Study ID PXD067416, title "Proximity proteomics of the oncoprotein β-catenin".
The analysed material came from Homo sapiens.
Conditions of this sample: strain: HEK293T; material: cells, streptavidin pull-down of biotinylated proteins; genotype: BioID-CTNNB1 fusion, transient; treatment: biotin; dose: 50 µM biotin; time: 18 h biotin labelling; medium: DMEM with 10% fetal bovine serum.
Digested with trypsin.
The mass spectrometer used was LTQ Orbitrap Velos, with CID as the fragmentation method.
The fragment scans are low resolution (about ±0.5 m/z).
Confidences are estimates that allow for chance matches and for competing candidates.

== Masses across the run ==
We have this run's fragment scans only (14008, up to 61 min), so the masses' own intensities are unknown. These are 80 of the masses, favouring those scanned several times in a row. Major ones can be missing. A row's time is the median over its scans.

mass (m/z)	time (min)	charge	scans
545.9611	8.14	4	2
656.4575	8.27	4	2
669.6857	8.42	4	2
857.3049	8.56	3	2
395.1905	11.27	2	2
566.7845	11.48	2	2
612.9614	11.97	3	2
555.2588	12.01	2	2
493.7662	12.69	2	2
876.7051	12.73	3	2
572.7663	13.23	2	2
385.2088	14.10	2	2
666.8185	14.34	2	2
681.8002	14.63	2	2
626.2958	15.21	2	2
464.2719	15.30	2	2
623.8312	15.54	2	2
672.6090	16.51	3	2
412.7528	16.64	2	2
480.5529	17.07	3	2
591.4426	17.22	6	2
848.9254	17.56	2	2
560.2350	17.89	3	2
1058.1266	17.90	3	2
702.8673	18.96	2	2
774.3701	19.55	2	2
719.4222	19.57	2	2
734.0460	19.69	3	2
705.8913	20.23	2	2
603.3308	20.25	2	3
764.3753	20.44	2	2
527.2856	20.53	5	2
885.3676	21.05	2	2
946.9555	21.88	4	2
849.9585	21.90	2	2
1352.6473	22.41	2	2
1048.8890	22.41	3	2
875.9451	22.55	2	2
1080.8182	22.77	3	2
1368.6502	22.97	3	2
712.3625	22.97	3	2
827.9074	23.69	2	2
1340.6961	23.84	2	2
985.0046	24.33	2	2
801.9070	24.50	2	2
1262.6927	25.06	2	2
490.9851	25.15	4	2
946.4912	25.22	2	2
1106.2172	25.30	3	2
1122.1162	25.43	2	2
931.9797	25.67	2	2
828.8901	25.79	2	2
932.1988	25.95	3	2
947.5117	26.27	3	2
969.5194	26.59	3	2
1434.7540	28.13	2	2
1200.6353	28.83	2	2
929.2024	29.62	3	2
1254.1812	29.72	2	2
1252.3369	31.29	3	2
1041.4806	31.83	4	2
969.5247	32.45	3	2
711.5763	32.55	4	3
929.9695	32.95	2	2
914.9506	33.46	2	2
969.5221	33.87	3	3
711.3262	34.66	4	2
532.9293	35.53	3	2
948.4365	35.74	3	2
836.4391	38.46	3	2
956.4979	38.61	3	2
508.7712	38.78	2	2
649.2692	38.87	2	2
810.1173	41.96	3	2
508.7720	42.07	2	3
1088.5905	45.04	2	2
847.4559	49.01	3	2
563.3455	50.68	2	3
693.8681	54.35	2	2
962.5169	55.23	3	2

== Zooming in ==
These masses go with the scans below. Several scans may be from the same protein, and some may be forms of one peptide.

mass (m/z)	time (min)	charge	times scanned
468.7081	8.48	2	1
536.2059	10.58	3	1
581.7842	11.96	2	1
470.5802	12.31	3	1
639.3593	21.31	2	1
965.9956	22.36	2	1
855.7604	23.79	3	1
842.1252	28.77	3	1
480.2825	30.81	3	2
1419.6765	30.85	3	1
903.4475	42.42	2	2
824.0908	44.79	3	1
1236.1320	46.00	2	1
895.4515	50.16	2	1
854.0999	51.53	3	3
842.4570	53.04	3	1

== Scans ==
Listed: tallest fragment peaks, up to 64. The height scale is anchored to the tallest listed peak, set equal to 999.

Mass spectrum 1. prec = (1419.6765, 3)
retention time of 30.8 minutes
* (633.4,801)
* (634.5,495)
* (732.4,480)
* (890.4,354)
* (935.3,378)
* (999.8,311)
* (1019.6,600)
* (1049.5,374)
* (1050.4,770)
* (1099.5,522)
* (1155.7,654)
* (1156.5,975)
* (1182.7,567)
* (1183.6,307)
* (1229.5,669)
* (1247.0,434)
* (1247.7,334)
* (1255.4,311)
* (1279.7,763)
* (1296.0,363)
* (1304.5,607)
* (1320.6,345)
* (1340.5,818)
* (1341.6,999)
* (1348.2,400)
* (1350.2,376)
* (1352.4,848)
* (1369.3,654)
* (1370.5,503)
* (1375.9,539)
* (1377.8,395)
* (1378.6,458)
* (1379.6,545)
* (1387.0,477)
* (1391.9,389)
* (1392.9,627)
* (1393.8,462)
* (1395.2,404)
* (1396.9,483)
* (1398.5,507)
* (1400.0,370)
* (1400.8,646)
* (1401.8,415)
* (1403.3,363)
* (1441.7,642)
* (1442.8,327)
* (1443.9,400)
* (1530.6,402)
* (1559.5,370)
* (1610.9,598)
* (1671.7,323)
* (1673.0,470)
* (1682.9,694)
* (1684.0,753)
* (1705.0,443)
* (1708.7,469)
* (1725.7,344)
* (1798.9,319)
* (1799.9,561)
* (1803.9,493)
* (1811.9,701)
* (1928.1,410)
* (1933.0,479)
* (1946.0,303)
Peaks accounted for:
ion	m/z
b8	890.4
b19^2+	999.8
b20^2+	1050.4
b11 or b22-H2O^2+	1155.7
y23^2+	1352.4
y24^2+	1400.8
y16	1928.1
Suggested sequence: KCEAEEAEPPAATQPQTSETQTSHLPESERIHHTVEEK as its M+2 isotope
Assignment confidence: 50%
Source protein: Apoptotic chromatin condensation inducer in the nucleus (ACIN1, Q9UKV3), if the peptide is right

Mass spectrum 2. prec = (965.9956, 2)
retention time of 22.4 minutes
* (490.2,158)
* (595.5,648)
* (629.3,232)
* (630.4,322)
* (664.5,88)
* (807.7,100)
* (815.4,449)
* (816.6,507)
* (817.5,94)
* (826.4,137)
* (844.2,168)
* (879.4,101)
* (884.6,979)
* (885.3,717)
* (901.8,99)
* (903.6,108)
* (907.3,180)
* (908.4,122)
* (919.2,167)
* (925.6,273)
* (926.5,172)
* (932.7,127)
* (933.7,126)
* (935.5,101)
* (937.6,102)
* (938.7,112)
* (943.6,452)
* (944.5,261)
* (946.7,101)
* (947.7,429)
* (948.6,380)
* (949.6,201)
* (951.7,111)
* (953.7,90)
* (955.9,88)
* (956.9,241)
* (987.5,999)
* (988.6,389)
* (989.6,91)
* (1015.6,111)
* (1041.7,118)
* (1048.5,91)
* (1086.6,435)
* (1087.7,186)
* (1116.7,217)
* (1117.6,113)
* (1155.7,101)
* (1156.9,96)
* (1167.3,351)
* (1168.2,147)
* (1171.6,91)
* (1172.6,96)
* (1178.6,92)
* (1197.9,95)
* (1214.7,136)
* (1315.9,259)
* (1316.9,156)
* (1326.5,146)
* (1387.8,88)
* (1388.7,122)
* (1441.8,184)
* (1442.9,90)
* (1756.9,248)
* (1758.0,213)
Peaks accounted for:
ion	m/z
y4	490.2
y10^2+	595.5
y7	815.4
y14^2+	816.6
y16^2+	937.6
parent-H2O^2+	956.9
y9-NH3	1041.7
b10	1116.7
b10 M+1	1117.6
y10-H2O	1171.6
y10-NH3	1172.6
y12-NH3	1388.7
b13	1441.8
b13 M+1	1442.9
b16	1756.9
b16 M+1	1758.0
Suggested sequence: GIEILTDMSRPVELSDR
Assignment confidence: 85%

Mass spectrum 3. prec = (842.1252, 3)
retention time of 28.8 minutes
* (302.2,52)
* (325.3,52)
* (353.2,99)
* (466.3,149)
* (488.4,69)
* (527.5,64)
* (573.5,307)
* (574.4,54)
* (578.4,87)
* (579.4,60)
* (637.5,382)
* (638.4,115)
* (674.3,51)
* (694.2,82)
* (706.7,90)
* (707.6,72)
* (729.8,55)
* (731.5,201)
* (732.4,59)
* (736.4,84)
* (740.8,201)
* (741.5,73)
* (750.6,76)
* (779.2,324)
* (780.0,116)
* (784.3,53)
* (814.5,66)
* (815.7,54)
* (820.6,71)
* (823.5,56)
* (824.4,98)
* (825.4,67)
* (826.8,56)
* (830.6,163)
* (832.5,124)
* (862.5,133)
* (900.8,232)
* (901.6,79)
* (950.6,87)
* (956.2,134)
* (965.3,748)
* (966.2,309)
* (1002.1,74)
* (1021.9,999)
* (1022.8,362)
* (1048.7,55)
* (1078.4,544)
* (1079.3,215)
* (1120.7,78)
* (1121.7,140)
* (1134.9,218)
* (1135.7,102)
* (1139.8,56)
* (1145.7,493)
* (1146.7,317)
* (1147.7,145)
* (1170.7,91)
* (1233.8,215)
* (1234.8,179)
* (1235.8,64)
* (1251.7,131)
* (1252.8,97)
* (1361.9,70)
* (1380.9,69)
Peaks accounted for:
ion	m/z
b4-NH3	353.2
b5-NH3	466.3
y4	488.4
y10^2+	573.5
b6-H2O	578.4
y11^2+	637.5
y6	674.3
y12^2+	694.2
y7	731.5
y7 M+1	732.4
y13^2+	750.6
y14^2+	779.2
y8	862.5
y16^2+	900.8
b9-H2O	950.6
y17-H2O^2+	956.2
y17^2+	965.3
y18^2+	1021.9
y9	1048.7
y19^2+	1078.4
b11-H2O	1120.7
b11-NH3	1121.7
y20^2+	1134.9
y10	1145.7
y10 M+1	1146.7
b12-H2O	1233.8
b12-H2O M+1	1234.8
b12	1251.7
b12 M+1	1252.8
b13-H2O	1361.9
Suggested sequence: QGALLLEQDGIIKPWMGGEISLR
Assignment confidence: 99%
Source protein: Bifunctional ligase/repressor BirA (birA, P06709, Escherichia coli), a common contaminant

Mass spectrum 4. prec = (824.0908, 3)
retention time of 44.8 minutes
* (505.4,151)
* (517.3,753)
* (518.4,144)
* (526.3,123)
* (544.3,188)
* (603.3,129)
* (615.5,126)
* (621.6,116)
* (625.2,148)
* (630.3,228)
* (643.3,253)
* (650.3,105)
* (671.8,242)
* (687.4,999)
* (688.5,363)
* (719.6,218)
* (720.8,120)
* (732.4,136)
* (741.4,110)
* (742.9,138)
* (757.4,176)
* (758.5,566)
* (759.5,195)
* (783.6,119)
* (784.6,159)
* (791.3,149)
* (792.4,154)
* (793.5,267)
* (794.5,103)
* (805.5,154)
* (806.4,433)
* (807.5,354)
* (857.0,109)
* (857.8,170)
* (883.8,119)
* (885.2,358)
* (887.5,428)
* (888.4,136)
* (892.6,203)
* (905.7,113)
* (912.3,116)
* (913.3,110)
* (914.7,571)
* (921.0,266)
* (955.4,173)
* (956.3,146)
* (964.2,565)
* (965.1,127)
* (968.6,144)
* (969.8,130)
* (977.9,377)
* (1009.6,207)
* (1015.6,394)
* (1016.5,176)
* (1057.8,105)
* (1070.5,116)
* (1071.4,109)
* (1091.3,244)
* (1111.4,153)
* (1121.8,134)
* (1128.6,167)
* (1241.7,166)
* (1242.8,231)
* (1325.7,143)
Peaks accounted for:
ion	m/z
y4	517.3
y4 M+1	518.4
b5-H2O	526.3
b5	544.3
y11^2+	615.5
b11^2+	621.6
y5	630.3
b6	643.3
y12^2+ or b12^2+	671.8
y6	687.4
y6 M+1	688.5
y7-NH3	741.4
b7	757.4
y7	758.5
y7 M+1	759.5
b14-H2O^2+	783.6
b14^2+	792.4
y14^2+	793.5
b15^2+	857.0
y15^2+	857.8
y8	887.5
y8 M+1	888.4
b16^2+	892.6
y16^2+	914.7
b17^2+	921.0
y17^2+	964.2
b18-H2O^2+	968.6
b18^2+	977.9
y9	1015.6
y9 M+1	1016.5
b20^2+	1091.3
y20^2+	1121.8
y10	1128.6
b11	1241.7
Suggested sequence: VEESVVNQGWITLQEAGINLDR
Assignment confidence: 99%
Source protein: Bifunctional ligase/repressor BirA (birA, P06709, Escherichia coli), a common contaminant

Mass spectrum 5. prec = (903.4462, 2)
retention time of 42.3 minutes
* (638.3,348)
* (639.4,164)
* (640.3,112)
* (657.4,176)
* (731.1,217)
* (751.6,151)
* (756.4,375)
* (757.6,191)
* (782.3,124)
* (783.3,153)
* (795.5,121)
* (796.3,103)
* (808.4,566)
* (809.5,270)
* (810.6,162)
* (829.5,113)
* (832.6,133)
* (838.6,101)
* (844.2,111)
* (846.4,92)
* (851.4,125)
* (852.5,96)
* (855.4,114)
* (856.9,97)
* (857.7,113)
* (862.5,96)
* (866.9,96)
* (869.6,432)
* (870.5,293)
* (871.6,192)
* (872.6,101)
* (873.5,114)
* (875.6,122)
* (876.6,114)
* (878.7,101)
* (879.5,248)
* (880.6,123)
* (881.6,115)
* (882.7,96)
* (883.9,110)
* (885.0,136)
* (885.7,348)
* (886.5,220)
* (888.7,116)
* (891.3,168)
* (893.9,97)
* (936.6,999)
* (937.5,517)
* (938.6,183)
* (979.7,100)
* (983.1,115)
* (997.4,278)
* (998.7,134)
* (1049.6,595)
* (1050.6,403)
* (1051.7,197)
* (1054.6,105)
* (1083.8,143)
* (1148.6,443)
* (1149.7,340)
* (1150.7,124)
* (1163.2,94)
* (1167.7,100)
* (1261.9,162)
Peaks accounted for:
ion	m/z
y5	638.3
b7	657.4
y14^2+	731.1
y6	751.6
b8	756.4
b8 M+1	757.6
y7	808.4
y7 M+1	809.5
y8-NH3	862.5
b9	869.6
b9 M+1	870.5
y8	879.5
y8 M+1	880.6
parent-H2O^2+	893.9
y9	936.6
y9 M+1	937.5
y10	1049.6
y10 M+1	1050.6
b12	1054.6
y11	1148.6
y11 M+1	1149.7
b13	1167.7
Suggested sequence: TGDAAQIVIGAGINM[Oxidation]AMR as its M+1 isotope
Assignment confidence: 90%
Source protein: Bifunctional ligase/repressor BirA (birA, P06709, Escherichia coli), a common contaminant

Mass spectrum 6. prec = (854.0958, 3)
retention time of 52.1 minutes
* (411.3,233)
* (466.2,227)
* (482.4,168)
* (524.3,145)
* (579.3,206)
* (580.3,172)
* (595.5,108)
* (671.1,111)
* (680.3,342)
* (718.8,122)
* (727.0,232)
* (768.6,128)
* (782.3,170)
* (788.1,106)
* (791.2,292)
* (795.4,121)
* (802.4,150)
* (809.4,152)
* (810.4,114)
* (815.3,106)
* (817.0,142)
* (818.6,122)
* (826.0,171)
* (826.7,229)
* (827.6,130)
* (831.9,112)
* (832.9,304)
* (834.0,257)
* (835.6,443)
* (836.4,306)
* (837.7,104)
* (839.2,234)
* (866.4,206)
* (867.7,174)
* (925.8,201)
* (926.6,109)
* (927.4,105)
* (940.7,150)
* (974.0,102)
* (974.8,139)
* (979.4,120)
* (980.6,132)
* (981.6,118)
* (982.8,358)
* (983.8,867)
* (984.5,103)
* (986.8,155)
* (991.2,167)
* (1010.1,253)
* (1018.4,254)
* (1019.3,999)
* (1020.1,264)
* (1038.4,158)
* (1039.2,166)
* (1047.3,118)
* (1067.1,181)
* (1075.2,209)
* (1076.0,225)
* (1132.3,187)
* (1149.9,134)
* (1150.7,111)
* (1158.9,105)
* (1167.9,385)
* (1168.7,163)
Peaks accounted for:
ion	m/z
b4	411.3
y4	466.2
b5	524.3
y5	579.3
b6	595.5
y6	680.3
y7	809.4
y15^2+	832.9
y8	866.4
y9	979.4
y18^2+	983.8
y19^2+	1019.3
b20-H2O^2+	1039.2
y21^2+	1132.3
y22^2+	1167.9
Suggested sequence: LIALLAN[Deamidated]GEFHSGEQLGETLGM[Oxidation]SR
Assignment confidence: 85%
Could also be: LIALLANGEFHSGEQ[Deamidated]LGETLGM[Oxidation]SR 5%
Source protein: Bifunctional ligase/repressor BirA (birA, P06709, Escherichia coli), a common contaminant

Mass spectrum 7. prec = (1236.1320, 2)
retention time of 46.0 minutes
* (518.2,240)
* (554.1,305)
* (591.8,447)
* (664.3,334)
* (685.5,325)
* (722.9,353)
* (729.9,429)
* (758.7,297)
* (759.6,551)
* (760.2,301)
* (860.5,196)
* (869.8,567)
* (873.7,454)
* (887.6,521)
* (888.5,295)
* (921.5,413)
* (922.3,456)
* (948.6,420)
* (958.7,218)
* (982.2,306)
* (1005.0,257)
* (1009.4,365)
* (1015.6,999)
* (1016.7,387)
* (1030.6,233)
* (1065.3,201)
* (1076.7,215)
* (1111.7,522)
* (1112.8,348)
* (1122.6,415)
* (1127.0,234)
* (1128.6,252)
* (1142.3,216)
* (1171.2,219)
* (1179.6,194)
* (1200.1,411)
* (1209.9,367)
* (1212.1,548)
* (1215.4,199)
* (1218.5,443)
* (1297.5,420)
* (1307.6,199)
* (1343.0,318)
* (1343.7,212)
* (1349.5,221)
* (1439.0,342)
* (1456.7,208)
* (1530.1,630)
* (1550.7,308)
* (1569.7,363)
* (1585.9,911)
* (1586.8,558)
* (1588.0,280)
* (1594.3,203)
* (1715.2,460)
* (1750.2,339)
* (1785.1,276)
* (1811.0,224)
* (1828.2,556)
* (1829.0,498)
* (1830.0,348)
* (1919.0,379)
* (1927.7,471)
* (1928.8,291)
Compared with scan 4, this peptide measures about 1.00 Da heavier. Recurring here: that scan's y8, y9 and y10.
Peaks accounted for:
ion	m/z
y8	887.6
y8 M+1	888.5
y9	1015.6
y9 M+1	1016.7
b10-H2O or y10-NH3	1111.7
y10	1128.6
y12	1343.0
b12	1343.7
b13	1456.7
y14	1585.9
y14 M+1	1586.8
b16	1785.1
y16-H2O	1811.0
y16	1829.0
y16 M+1	1830.0
Suggested sequence: VEESVVNQ[Deamidated]GWITLQEAGINLDR
Assignment confidence: 50%
Could also be: VEESVVN[Deamidated]QGWITLQEAGINLDR 35%
Source protein: Bifunctional ligase/repressor BirA (birA, P06709, Escherichia coli), a common contaminant

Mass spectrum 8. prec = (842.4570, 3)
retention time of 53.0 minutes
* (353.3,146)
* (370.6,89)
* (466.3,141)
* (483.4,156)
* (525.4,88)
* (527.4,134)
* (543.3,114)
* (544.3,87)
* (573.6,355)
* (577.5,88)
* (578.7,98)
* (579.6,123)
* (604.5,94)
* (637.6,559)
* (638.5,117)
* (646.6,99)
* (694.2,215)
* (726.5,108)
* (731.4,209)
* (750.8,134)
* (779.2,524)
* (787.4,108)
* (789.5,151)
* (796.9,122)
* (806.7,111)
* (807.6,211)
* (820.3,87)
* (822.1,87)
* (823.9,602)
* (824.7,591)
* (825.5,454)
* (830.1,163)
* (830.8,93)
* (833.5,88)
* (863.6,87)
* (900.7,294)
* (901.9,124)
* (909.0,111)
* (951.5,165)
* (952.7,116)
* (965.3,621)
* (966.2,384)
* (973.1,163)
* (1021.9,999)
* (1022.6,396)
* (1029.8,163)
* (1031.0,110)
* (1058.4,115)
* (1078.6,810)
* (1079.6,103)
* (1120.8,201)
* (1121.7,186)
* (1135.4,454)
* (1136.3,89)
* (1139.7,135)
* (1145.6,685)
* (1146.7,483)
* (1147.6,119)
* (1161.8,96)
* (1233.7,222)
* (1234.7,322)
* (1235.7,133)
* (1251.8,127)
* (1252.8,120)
Compared with scan 3, the neutral mass is about 1.00 Da heavier. The peaks in common include scan 3's y11^2+, y12^2+, y13^2+, y14^2+, y17^2+, y18^2+, y19^2+ and y20^2+.
Peaks accounted for:
ion	m/z
b5-NH3	466.3
b5	483.4
y10^2+	573.6
y11^2+	637.6
y12^2+	694.2
y7	731.4
y13^2+	750.8
y14^2+	779.2
b9-H2O	951.5
y17^2+	965.3
y18^2+	1021.9
y19^2+	1078.6
y20^2+	1135.4
b11	1139.7
y10	1145.6
y10 M+1	1146.7
Suggested sequence: QGALLLEQ[Deamidated]DGIIKPWMGGEISLR
Assignment confidence: 80%
Source protein: Bifunctional ligase/repressor BirA (birA, P06709, Escherichia coli), a common contaminant, if the peptide is right

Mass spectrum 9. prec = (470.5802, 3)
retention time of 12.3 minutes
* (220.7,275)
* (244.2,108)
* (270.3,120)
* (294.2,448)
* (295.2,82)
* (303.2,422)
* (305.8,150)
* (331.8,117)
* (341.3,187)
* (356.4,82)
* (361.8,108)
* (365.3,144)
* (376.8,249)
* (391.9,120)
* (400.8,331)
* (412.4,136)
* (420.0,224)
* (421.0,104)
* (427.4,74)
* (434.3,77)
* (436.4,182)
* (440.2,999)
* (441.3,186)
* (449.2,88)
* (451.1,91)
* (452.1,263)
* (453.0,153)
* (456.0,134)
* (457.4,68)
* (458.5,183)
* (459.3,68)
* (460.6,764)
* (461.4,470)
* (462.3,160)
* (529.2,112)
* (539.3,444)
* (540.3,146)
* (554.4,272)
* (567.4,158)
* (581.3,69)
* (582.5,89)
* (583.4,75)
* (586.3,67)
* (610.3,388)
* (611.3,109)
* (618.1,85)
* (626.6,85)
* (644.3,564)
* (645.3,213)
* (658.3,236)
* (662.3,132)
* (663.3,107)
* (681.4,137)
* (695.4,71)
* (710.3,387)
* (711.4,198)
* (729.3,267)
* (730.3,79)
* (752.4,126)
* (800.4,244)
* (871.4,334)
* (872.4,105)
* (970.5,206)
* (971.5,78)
Peaks accounted for:
ion	m/z
y4^2+ or b4-H2O^2+	220.7
y5^2+	270.3
y3	303.2
y6^2+	305.8
y7^2+	341.3
b7-H2O^2+	356.4
b7^2+	365.3
y8^2+	376.8
b8-H2O^2+	391.9
b8^2+	400.8
b9-H2O^2+	427.4
b9^2+	436.4
y4	440.2
b5	529.2
y5	539.3
y5 M+1	540.3
b11^2+	554.4
y6	610.3
y6 M+1	611.3
b6	658.3
y7	681.4
b7	729.3
b7 M+1	730.3
y8	752.4
b8	800.4
b9	871.4
b9 M+1	872.4
b10	970.5
b10 M+1	971.5
Suggested sequence: TRAEAEAAAVHGAR
Assignment confidence: 99%
Source protein: RNA-binding protein 26 (RBM26, Q5T8P6)

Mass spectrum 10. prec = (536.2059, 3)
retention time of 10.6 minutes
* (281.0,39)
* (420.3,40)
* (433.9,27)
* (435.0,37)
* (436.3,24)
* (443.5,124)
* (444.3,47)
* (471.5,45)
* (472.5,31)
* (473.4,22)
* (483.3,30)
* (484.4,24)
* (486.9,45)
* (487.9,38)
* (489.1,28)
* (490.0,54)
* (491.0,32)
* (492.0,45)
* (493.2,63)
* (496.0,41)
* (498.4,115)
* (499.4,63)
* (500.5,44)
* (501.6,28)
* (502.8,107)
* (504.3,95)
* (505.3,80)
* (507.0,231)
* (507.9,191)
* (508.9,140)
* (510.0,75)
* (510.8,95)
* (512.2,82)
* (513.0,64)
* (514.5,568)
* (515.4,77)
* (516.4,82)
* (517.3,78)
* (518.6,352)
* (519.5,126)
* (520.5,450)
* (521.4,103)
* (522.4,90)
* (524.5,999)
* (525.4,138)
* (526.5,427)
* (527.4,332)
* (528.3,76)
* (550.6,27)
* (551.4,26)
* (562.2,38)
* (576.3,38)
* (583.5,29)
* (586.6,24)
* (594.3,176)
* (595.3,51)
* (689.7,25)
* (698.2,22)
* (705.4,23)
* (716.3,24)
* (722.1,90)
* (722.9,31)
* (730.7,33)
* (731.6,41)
Peaks accounted for: nothing assigned
Suggested sequence: unknown

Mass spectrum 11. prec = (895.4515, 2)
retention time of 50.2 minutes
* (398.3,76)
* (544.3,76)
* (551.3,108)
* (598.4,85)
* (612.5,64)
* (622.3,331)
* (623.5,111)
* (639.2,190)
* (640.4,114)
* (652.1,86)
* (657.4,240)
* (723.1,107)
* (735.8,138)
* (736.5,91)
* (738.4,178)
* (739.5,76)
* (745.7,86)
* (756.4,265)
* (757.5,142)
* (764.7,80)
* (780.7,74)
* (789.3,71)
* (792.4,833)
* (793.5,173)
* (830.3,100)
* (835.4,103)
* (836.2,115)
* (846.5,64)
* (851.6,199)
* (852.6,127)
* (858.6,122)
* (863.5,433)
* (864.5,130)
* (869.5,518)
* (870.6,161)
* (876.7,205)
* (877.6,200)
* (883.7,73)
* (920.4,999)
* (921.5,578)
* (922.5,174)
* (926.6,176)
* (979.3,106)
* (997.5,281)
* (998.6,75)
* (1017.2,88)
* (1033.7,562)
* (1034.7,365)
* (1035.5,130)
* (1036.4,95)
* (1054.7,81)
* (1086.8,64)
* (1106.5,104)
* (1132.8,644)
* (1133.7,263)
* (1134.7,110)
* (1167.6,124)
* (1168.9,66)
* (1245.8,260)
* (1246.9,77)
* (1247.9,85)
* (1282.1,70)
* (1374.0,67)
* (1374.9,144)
Peaks accounted for:
ion	m/z
b5-H2O	398.3
b6	544.3
y5	622.3
y5 M+1	623.5
b7	657.4
y14^2+	723.1
b8-H2O	738.4
b8	756.4
b8 M+1	757.5
y7	792.4
y7 M+1	793.5
y8-NH3	846.5
y8	863.5
y8 M+1	864.5
b9	869.5
b9 M+1	870.6
y9	920.4
y9 M+1	921.5
b10	926.6
b11	997.5
b11 M+1	998.6
y10	1033.7
y10 M+1	1034.7
b12	1054.7
y11	1132.8
y11 M+1	1133.7
b13	1167.6
y12	1245.8
y12 M+1	1246.9
y13	1374.0
Suggested sequence: TGDAAQIVIGAGINMAMR as its M+1 isotope
Assignment confidence: 75%
Could also be: TGDAAQIVIGAGIN[Deamidated]MAMR 15%
Source protein: Bifunctional ligase/repressor BirA (birA, P06709, Escherichia coli), a common contaminant

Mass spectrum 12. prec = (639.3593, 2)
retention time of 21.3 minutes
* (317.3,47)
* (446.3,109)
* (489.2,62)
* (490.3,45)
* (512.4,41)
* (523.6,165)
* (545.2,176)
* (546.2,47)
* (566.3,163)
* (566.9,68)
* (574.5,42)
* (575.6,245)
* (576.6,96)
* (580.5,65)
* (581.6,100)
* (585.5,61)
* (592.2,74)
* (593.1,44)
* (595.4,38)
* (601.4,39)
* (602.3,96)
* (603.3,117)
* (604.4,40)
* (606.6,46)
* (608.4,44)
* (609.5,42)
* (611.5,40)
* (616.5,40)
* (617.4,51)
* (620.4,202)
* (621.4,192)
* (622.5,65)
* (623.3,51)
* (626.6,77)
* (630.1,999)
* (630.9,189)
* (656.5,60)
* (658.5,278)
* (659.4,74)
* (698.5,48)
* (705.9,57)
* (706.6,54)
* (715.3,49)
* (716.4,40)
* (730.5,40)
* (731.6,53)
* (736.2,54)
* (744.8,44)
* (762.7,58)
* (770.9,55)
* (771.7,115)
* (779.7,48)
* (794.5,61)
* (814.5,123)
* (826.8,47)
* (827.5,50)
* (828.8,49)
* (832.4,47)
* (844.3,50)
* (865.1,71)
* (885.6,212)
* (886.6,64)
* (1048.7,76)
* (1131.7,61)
Peaks accounted for:
ion	m/z
y3	317.3
y4	446.3
y5	545.2
y5 M+1	546.2
y11^2+ or b11^2+	566.3
b5-H2O	601.4
y6 or b5-NH3	602.3
parent-H2O^2+	630.1
b6-H2O	658.5
b7-H2O	715.3
b8-H2O	814.5
b8	832.4
b11	1131.7
Suggested sequence: FIEKTGGVEAVK
Assignment confidence: 90%
Could also be: GATYNVIVEALK 5%
Source protein: Actin nucleation-promoting factor WASL (WASL, O00401)

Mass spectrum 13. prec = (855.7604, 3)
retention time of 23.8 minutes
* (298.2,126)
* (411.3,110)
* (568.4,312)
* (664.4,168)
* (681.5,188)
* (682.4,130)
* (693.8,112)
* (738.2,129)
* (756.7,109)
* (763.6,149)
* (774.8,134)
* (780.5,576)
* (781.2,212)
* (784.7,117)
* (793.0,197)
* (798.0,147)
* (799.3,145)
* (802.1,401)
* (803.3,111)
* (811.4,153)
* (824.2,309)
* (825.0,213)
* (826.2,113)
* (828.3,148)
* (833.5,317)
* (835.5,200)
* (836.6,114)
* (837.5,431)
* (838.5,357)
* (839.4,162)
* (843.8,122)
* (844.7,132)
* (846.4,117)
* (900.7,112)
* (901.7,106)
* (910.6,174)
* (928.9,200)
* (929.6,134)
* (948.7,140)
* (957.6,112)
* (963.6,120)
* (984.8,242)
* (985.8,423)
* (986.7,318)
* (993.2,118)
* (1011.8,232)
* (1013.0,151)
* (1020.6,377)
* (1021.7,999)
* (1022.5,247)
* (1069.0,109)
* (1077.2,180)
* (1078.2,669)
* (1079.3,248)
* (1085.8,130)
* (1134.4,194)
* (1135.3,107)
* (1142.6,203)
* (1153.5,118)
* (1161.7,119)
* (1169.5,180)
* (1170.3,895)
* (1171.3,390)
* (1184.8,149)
Against scan 6, this peptide measures about 4.99 Da heavier. The peaks in common include that scan's b4. Moved by the same mass, divided by the ion's charge: scan 6's y18^2+ to 985.8, y19^2+ to 1021.7, y21^2+ to 1134.4, y22^2+ to 1170.3.
Peaks accounted for:
ion	m/z
b3	298.2
b4	411.3
y6 or b13-H2O^2+	664.4
y19^3+ or a7	681.5
b14^2+	738.2
y22^3+	780.5
b15^2+	802.1
y16^2+	900.7
y17^2+	928.9
y9	963.6
y18^2+	985.8
b19-H2O^2+	993.2
y19^2+	1021.7
y20^2+	1078.2
y21^2+	1134.4
y22^2+	1170.3
Suggested sequence: LIALLANGEFHSGEQLGETLGMSR with a sodium ion in place of a proton (+21.982 Da); the site is not settled
Assignment confidence: 90%
Source protein: Bifunctional ligase/repressor BirA (birA, P06709, Escherichia coli), a common contaminant

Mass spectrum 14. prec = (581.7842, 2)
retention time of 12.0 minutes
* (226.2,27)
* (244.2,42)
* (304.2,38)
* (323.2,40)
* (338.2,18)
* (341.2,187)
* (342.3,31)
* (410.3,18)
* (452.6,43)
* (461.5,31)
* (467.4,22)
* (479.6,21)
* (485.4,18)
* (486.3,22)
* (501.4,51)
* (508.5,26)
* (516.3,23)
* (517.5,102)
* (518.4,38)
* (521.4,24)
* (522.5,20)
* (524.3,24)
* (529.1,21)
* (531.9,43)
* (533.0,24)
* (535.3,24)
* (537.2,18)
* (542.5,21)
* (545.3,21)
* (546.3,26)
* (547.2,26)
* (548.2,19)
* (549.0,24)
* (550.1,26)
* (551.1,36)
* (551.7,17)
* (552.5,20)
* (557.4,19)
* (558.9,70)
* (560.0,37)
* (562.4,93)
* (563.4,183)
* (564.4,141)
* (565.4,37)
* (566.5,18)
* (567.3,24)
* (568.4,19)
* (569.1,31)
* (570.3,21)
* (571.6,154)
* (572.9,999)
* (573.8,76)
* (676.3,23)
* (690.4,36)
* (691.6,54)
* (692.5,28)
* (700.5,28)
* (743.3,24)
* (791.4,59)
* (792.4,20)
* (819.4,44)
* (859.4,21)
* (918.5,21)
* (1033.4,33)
Peaks accounted for:
ion	m/z
y2	304.2
y8^2+	517.5
y4-NH3	545.3
y4	562.4
parent-H2O^2+	572.9
y5	690.4
y6	791.4
y6 M+1	792.4
b7	859.4
y8	1033.4
Suggested sequence: EEITKEEER
Assignment confidence: 99%
Source protein: RNA-binding protein 26 (RBM26, Q5T8P6)

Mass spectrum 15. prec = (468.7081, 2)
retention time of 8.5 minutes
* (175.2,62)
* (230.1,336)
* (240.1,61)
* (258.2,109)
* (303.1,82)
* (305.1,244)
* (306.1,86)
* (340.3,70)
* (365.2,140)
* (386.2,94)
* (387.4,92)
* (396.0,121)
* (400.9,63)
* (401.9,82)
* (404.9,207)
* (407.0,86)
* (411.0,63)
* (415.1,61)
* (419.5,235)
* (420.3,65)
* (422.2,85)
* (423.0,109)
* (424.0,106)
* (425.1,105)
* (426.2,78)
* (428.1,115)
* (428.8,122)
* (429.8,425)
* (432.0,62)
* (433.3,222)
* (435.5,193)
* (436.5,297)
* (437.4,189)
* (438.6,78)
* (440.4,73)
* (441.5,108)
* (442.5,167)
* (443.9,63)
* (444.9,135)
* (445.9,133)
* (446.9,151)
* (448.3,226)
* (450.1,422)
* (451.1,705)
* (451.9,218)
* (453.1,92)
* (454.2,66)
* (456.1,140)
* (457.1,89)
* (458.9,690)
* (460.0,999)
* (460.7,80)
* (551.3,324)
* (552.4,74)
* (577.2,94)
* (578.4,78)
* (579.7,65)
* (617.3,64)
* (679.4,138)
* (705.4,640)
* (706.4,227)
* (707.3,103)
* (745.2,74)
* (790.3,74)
Peaks accounted for:
ion	m/z
a3	230.1
b3-H2O	240.1
b3	258.2
y6^2+	340.3
y3	365.2
b4	386.2
y7^2+	404.9
y8^2+	433.3
parent-H2O^2+	460.0
y5	551.3
y5 M+1	552.4
y6	679.4
Suggested sequence: AGEQGEAM[Oxidation]K
Assignment confidence: 99%
Source protein: Protein PRRC2B (PRRC2B, Q5JSZ5)

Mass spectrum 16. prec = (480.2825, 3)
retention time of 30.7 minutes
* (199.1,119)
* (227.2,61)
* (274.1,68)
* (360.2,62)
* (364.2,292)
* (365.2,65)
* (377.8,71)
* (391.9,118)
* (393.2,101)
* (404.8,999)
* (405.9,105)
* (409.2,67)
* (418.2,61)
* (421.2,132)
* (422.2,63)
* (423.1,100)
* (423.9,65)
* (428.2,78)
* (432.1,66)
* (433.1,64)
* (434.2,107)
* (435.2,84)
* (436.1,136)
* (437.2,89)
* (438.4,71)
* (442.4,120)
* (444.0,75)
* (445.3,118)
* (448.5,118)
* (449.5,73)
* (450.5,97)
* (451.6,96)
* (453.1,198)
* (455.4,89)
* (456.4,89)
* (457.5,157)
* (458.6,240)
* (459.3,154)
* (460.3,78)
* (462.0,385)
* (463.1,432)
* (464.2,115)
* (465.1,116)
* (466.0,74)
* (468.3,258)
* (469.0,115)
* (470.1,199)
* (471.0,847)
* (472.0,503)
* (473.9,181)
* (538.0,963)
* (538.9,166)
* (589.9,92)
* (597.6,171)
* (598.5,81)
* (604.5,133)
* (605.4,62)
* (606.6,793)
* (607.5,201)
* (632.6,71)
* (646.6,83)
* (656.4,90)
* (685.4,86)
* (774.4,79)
Peaks accounted for: nothing assigned
Suggested sequence: not identified

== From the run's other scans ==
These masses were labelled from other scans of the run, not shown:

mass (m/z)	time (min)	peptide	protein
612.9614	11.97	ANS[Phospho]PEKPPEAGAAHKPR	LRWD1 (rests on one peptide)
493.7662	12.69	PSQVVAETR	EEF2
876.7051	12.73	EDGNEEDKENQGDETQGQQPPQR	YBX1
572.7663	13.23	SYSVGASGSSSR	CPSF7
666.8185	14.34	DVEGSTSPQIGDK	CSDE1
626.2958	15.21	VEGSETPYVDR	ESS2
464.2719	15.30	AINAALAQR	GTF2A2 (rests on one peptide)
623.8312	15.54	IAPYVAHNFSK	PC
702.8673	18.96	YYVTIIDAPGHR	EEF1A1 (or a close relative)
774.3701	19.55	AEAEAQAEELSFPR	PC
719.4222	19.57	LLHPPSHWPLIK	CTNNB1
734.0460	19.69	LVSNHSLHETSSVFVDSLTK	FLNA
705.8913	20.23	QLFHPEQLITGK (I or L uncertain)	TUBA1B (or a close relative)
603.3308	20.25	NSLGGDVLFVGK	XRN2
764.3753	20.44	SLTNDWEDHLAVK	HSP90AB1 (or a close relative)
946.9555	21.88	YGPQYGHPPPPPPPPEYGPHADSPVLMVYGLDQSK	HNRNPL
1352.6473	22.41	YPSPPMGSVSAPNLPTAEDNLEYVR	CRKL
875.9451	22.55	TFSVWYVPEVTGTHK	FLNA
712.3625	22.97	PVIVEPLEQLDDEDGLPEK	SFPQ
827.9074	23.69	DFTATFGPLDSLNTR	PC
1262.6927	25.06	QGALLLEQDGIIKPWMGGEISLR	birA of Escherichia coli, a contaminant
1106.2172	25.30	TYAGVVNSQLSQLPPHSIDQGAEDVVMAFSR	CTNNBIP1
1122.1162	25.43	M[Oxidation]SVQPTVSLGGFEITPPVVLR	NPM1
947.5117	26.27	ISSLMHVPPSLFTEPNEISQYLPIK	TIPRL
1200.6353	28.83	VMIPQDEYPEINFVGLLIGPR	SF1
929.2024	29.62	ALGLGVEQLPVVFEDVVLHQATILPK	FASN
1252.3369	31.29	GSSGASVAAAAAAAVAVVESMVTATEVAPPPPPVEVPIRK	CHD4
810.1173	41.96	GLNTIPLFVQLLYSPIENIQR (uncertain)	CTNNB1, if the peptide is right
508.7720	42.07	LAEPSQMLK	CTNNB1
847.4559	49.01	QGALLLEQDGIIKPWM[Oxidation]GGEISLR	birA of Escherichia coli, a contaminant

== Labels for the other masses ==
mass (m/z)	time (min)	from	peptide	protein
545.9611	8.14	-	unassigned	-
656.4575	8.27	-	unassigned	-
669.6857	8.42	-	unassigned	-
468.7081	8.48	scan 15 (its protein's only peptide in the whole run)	AGEQGEAM[Oxidation]K	PRRC2B (rests on one peptide)
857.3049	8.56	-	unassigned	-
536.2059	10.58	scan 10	unassigned	-
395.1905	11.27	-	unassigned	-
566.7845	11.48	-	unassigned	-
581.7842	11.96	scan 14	EEITKEEER	RBM26
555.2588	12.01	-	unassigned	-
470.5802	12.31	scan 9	TRAEAEAAAVHGAR	RBM26
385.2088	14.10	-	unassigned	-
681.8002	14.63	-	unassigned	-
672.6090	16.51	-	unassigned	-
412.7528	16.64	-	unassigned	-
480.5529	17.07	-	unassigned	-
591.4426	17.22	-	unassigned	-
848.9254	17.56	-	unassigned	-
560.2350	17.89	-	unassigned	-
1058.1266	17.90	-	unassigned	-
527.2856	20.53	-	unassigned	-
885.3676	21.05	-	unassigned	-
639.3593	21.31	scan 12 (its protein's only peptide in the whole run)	FIEKTGGVEAVK	WASL (rests on one peptide)
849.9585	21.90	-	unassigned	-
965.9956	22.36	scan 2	GIEILTDMSRPVELSDR	-
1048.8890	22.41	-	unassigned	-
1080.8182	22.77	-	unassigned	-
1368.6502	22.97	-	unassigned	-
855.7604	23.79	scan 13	LIALLANGEFHSGEQLGETLGMSR, carrying a sodium ion in place of a proton (+21.982 Da) at an undetermined site	birA of Escherichia coli, a contaminant
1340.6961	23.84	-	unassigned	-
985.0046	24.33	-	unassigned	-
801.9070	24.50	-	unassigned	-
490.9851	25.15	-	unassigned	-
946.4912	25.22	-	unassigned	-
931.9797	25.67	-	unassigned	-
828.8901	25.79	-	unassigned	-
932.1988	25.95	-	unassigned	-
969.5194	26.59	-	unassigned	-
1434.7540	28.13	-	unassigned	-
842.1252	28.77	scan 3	QGALLLEQDGIIKPWMGGEISLR	birA of Escherichia coli, a contaminant
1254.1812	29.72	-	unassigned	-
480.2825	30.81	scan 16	unassigned	-
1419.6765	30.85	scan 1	KCEAEEAEPPAATQPQTSETQTSHLPESERIHHTVEEK as its M+2 isotope (only a guess)	ACIN1, if the peptide is right
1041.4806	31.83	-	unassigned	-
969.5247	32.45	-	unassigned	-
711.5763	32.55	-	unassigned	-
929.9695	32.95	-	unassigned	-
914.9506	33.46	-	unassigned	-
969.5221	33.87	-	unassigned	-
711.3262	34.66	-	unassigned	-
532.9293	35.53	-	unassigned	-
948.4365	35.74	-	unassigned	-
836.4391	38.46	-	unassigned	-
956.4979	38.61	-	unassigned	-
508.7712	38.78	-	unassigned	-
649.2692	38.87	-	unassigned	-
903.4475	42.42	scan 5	TGDAAQIVIGAGINM[Oxidation]AMR as its M+1 isotope	birA of Escherichia coli, a contaminant
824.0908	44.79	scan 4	VEESVVNQGWITLQEAGINLDR	birA of Escherichia coli, a contaminant
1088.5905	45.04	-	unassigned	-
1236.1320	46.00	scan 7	VEESVVNQ[Deamidated]GWITLQEAGINLDR (site uncertain)	birA of Escherichia coli, a contaminant
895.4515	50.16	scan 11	TGDAAQIVIGAGINMAMR as its M+1 isotope (modification uncertain)	birA of Escherichia coli, a contaminant
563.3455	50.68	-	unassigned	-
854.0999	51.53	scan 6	LIALLAN[Deamidated]GEFHSGEQLGETLGM[Oxidation]SR (site uncertain)	birA of Escherichia coli, a contaminant
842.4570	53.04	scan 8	QGALLLEQ[Deamidated]DGIIKPWMGGEISLR (uncertain)	birA of Escherichia coli, a contaminant, if the peptide is right
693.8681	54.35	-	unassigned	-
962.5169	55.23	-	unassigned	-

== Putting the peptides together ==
- Scans 3, 4, 5, 6, 7, 11 and 13: 4 peptides of Bifunctional ligase/repressor BirA (birA, P06709, Escherichia coli), a common contaminant. These scans cover residues 10-33, 195-212, 214-235 and 295-317 of its 321 residues. Scan 8 may belong here too.
- Scans 9 and 14: 2 peptides of RNA-binding protein 26 (RBM26, Q5T8P6). These scans cover residues 108-116 and 934-947 of its 1007 residues.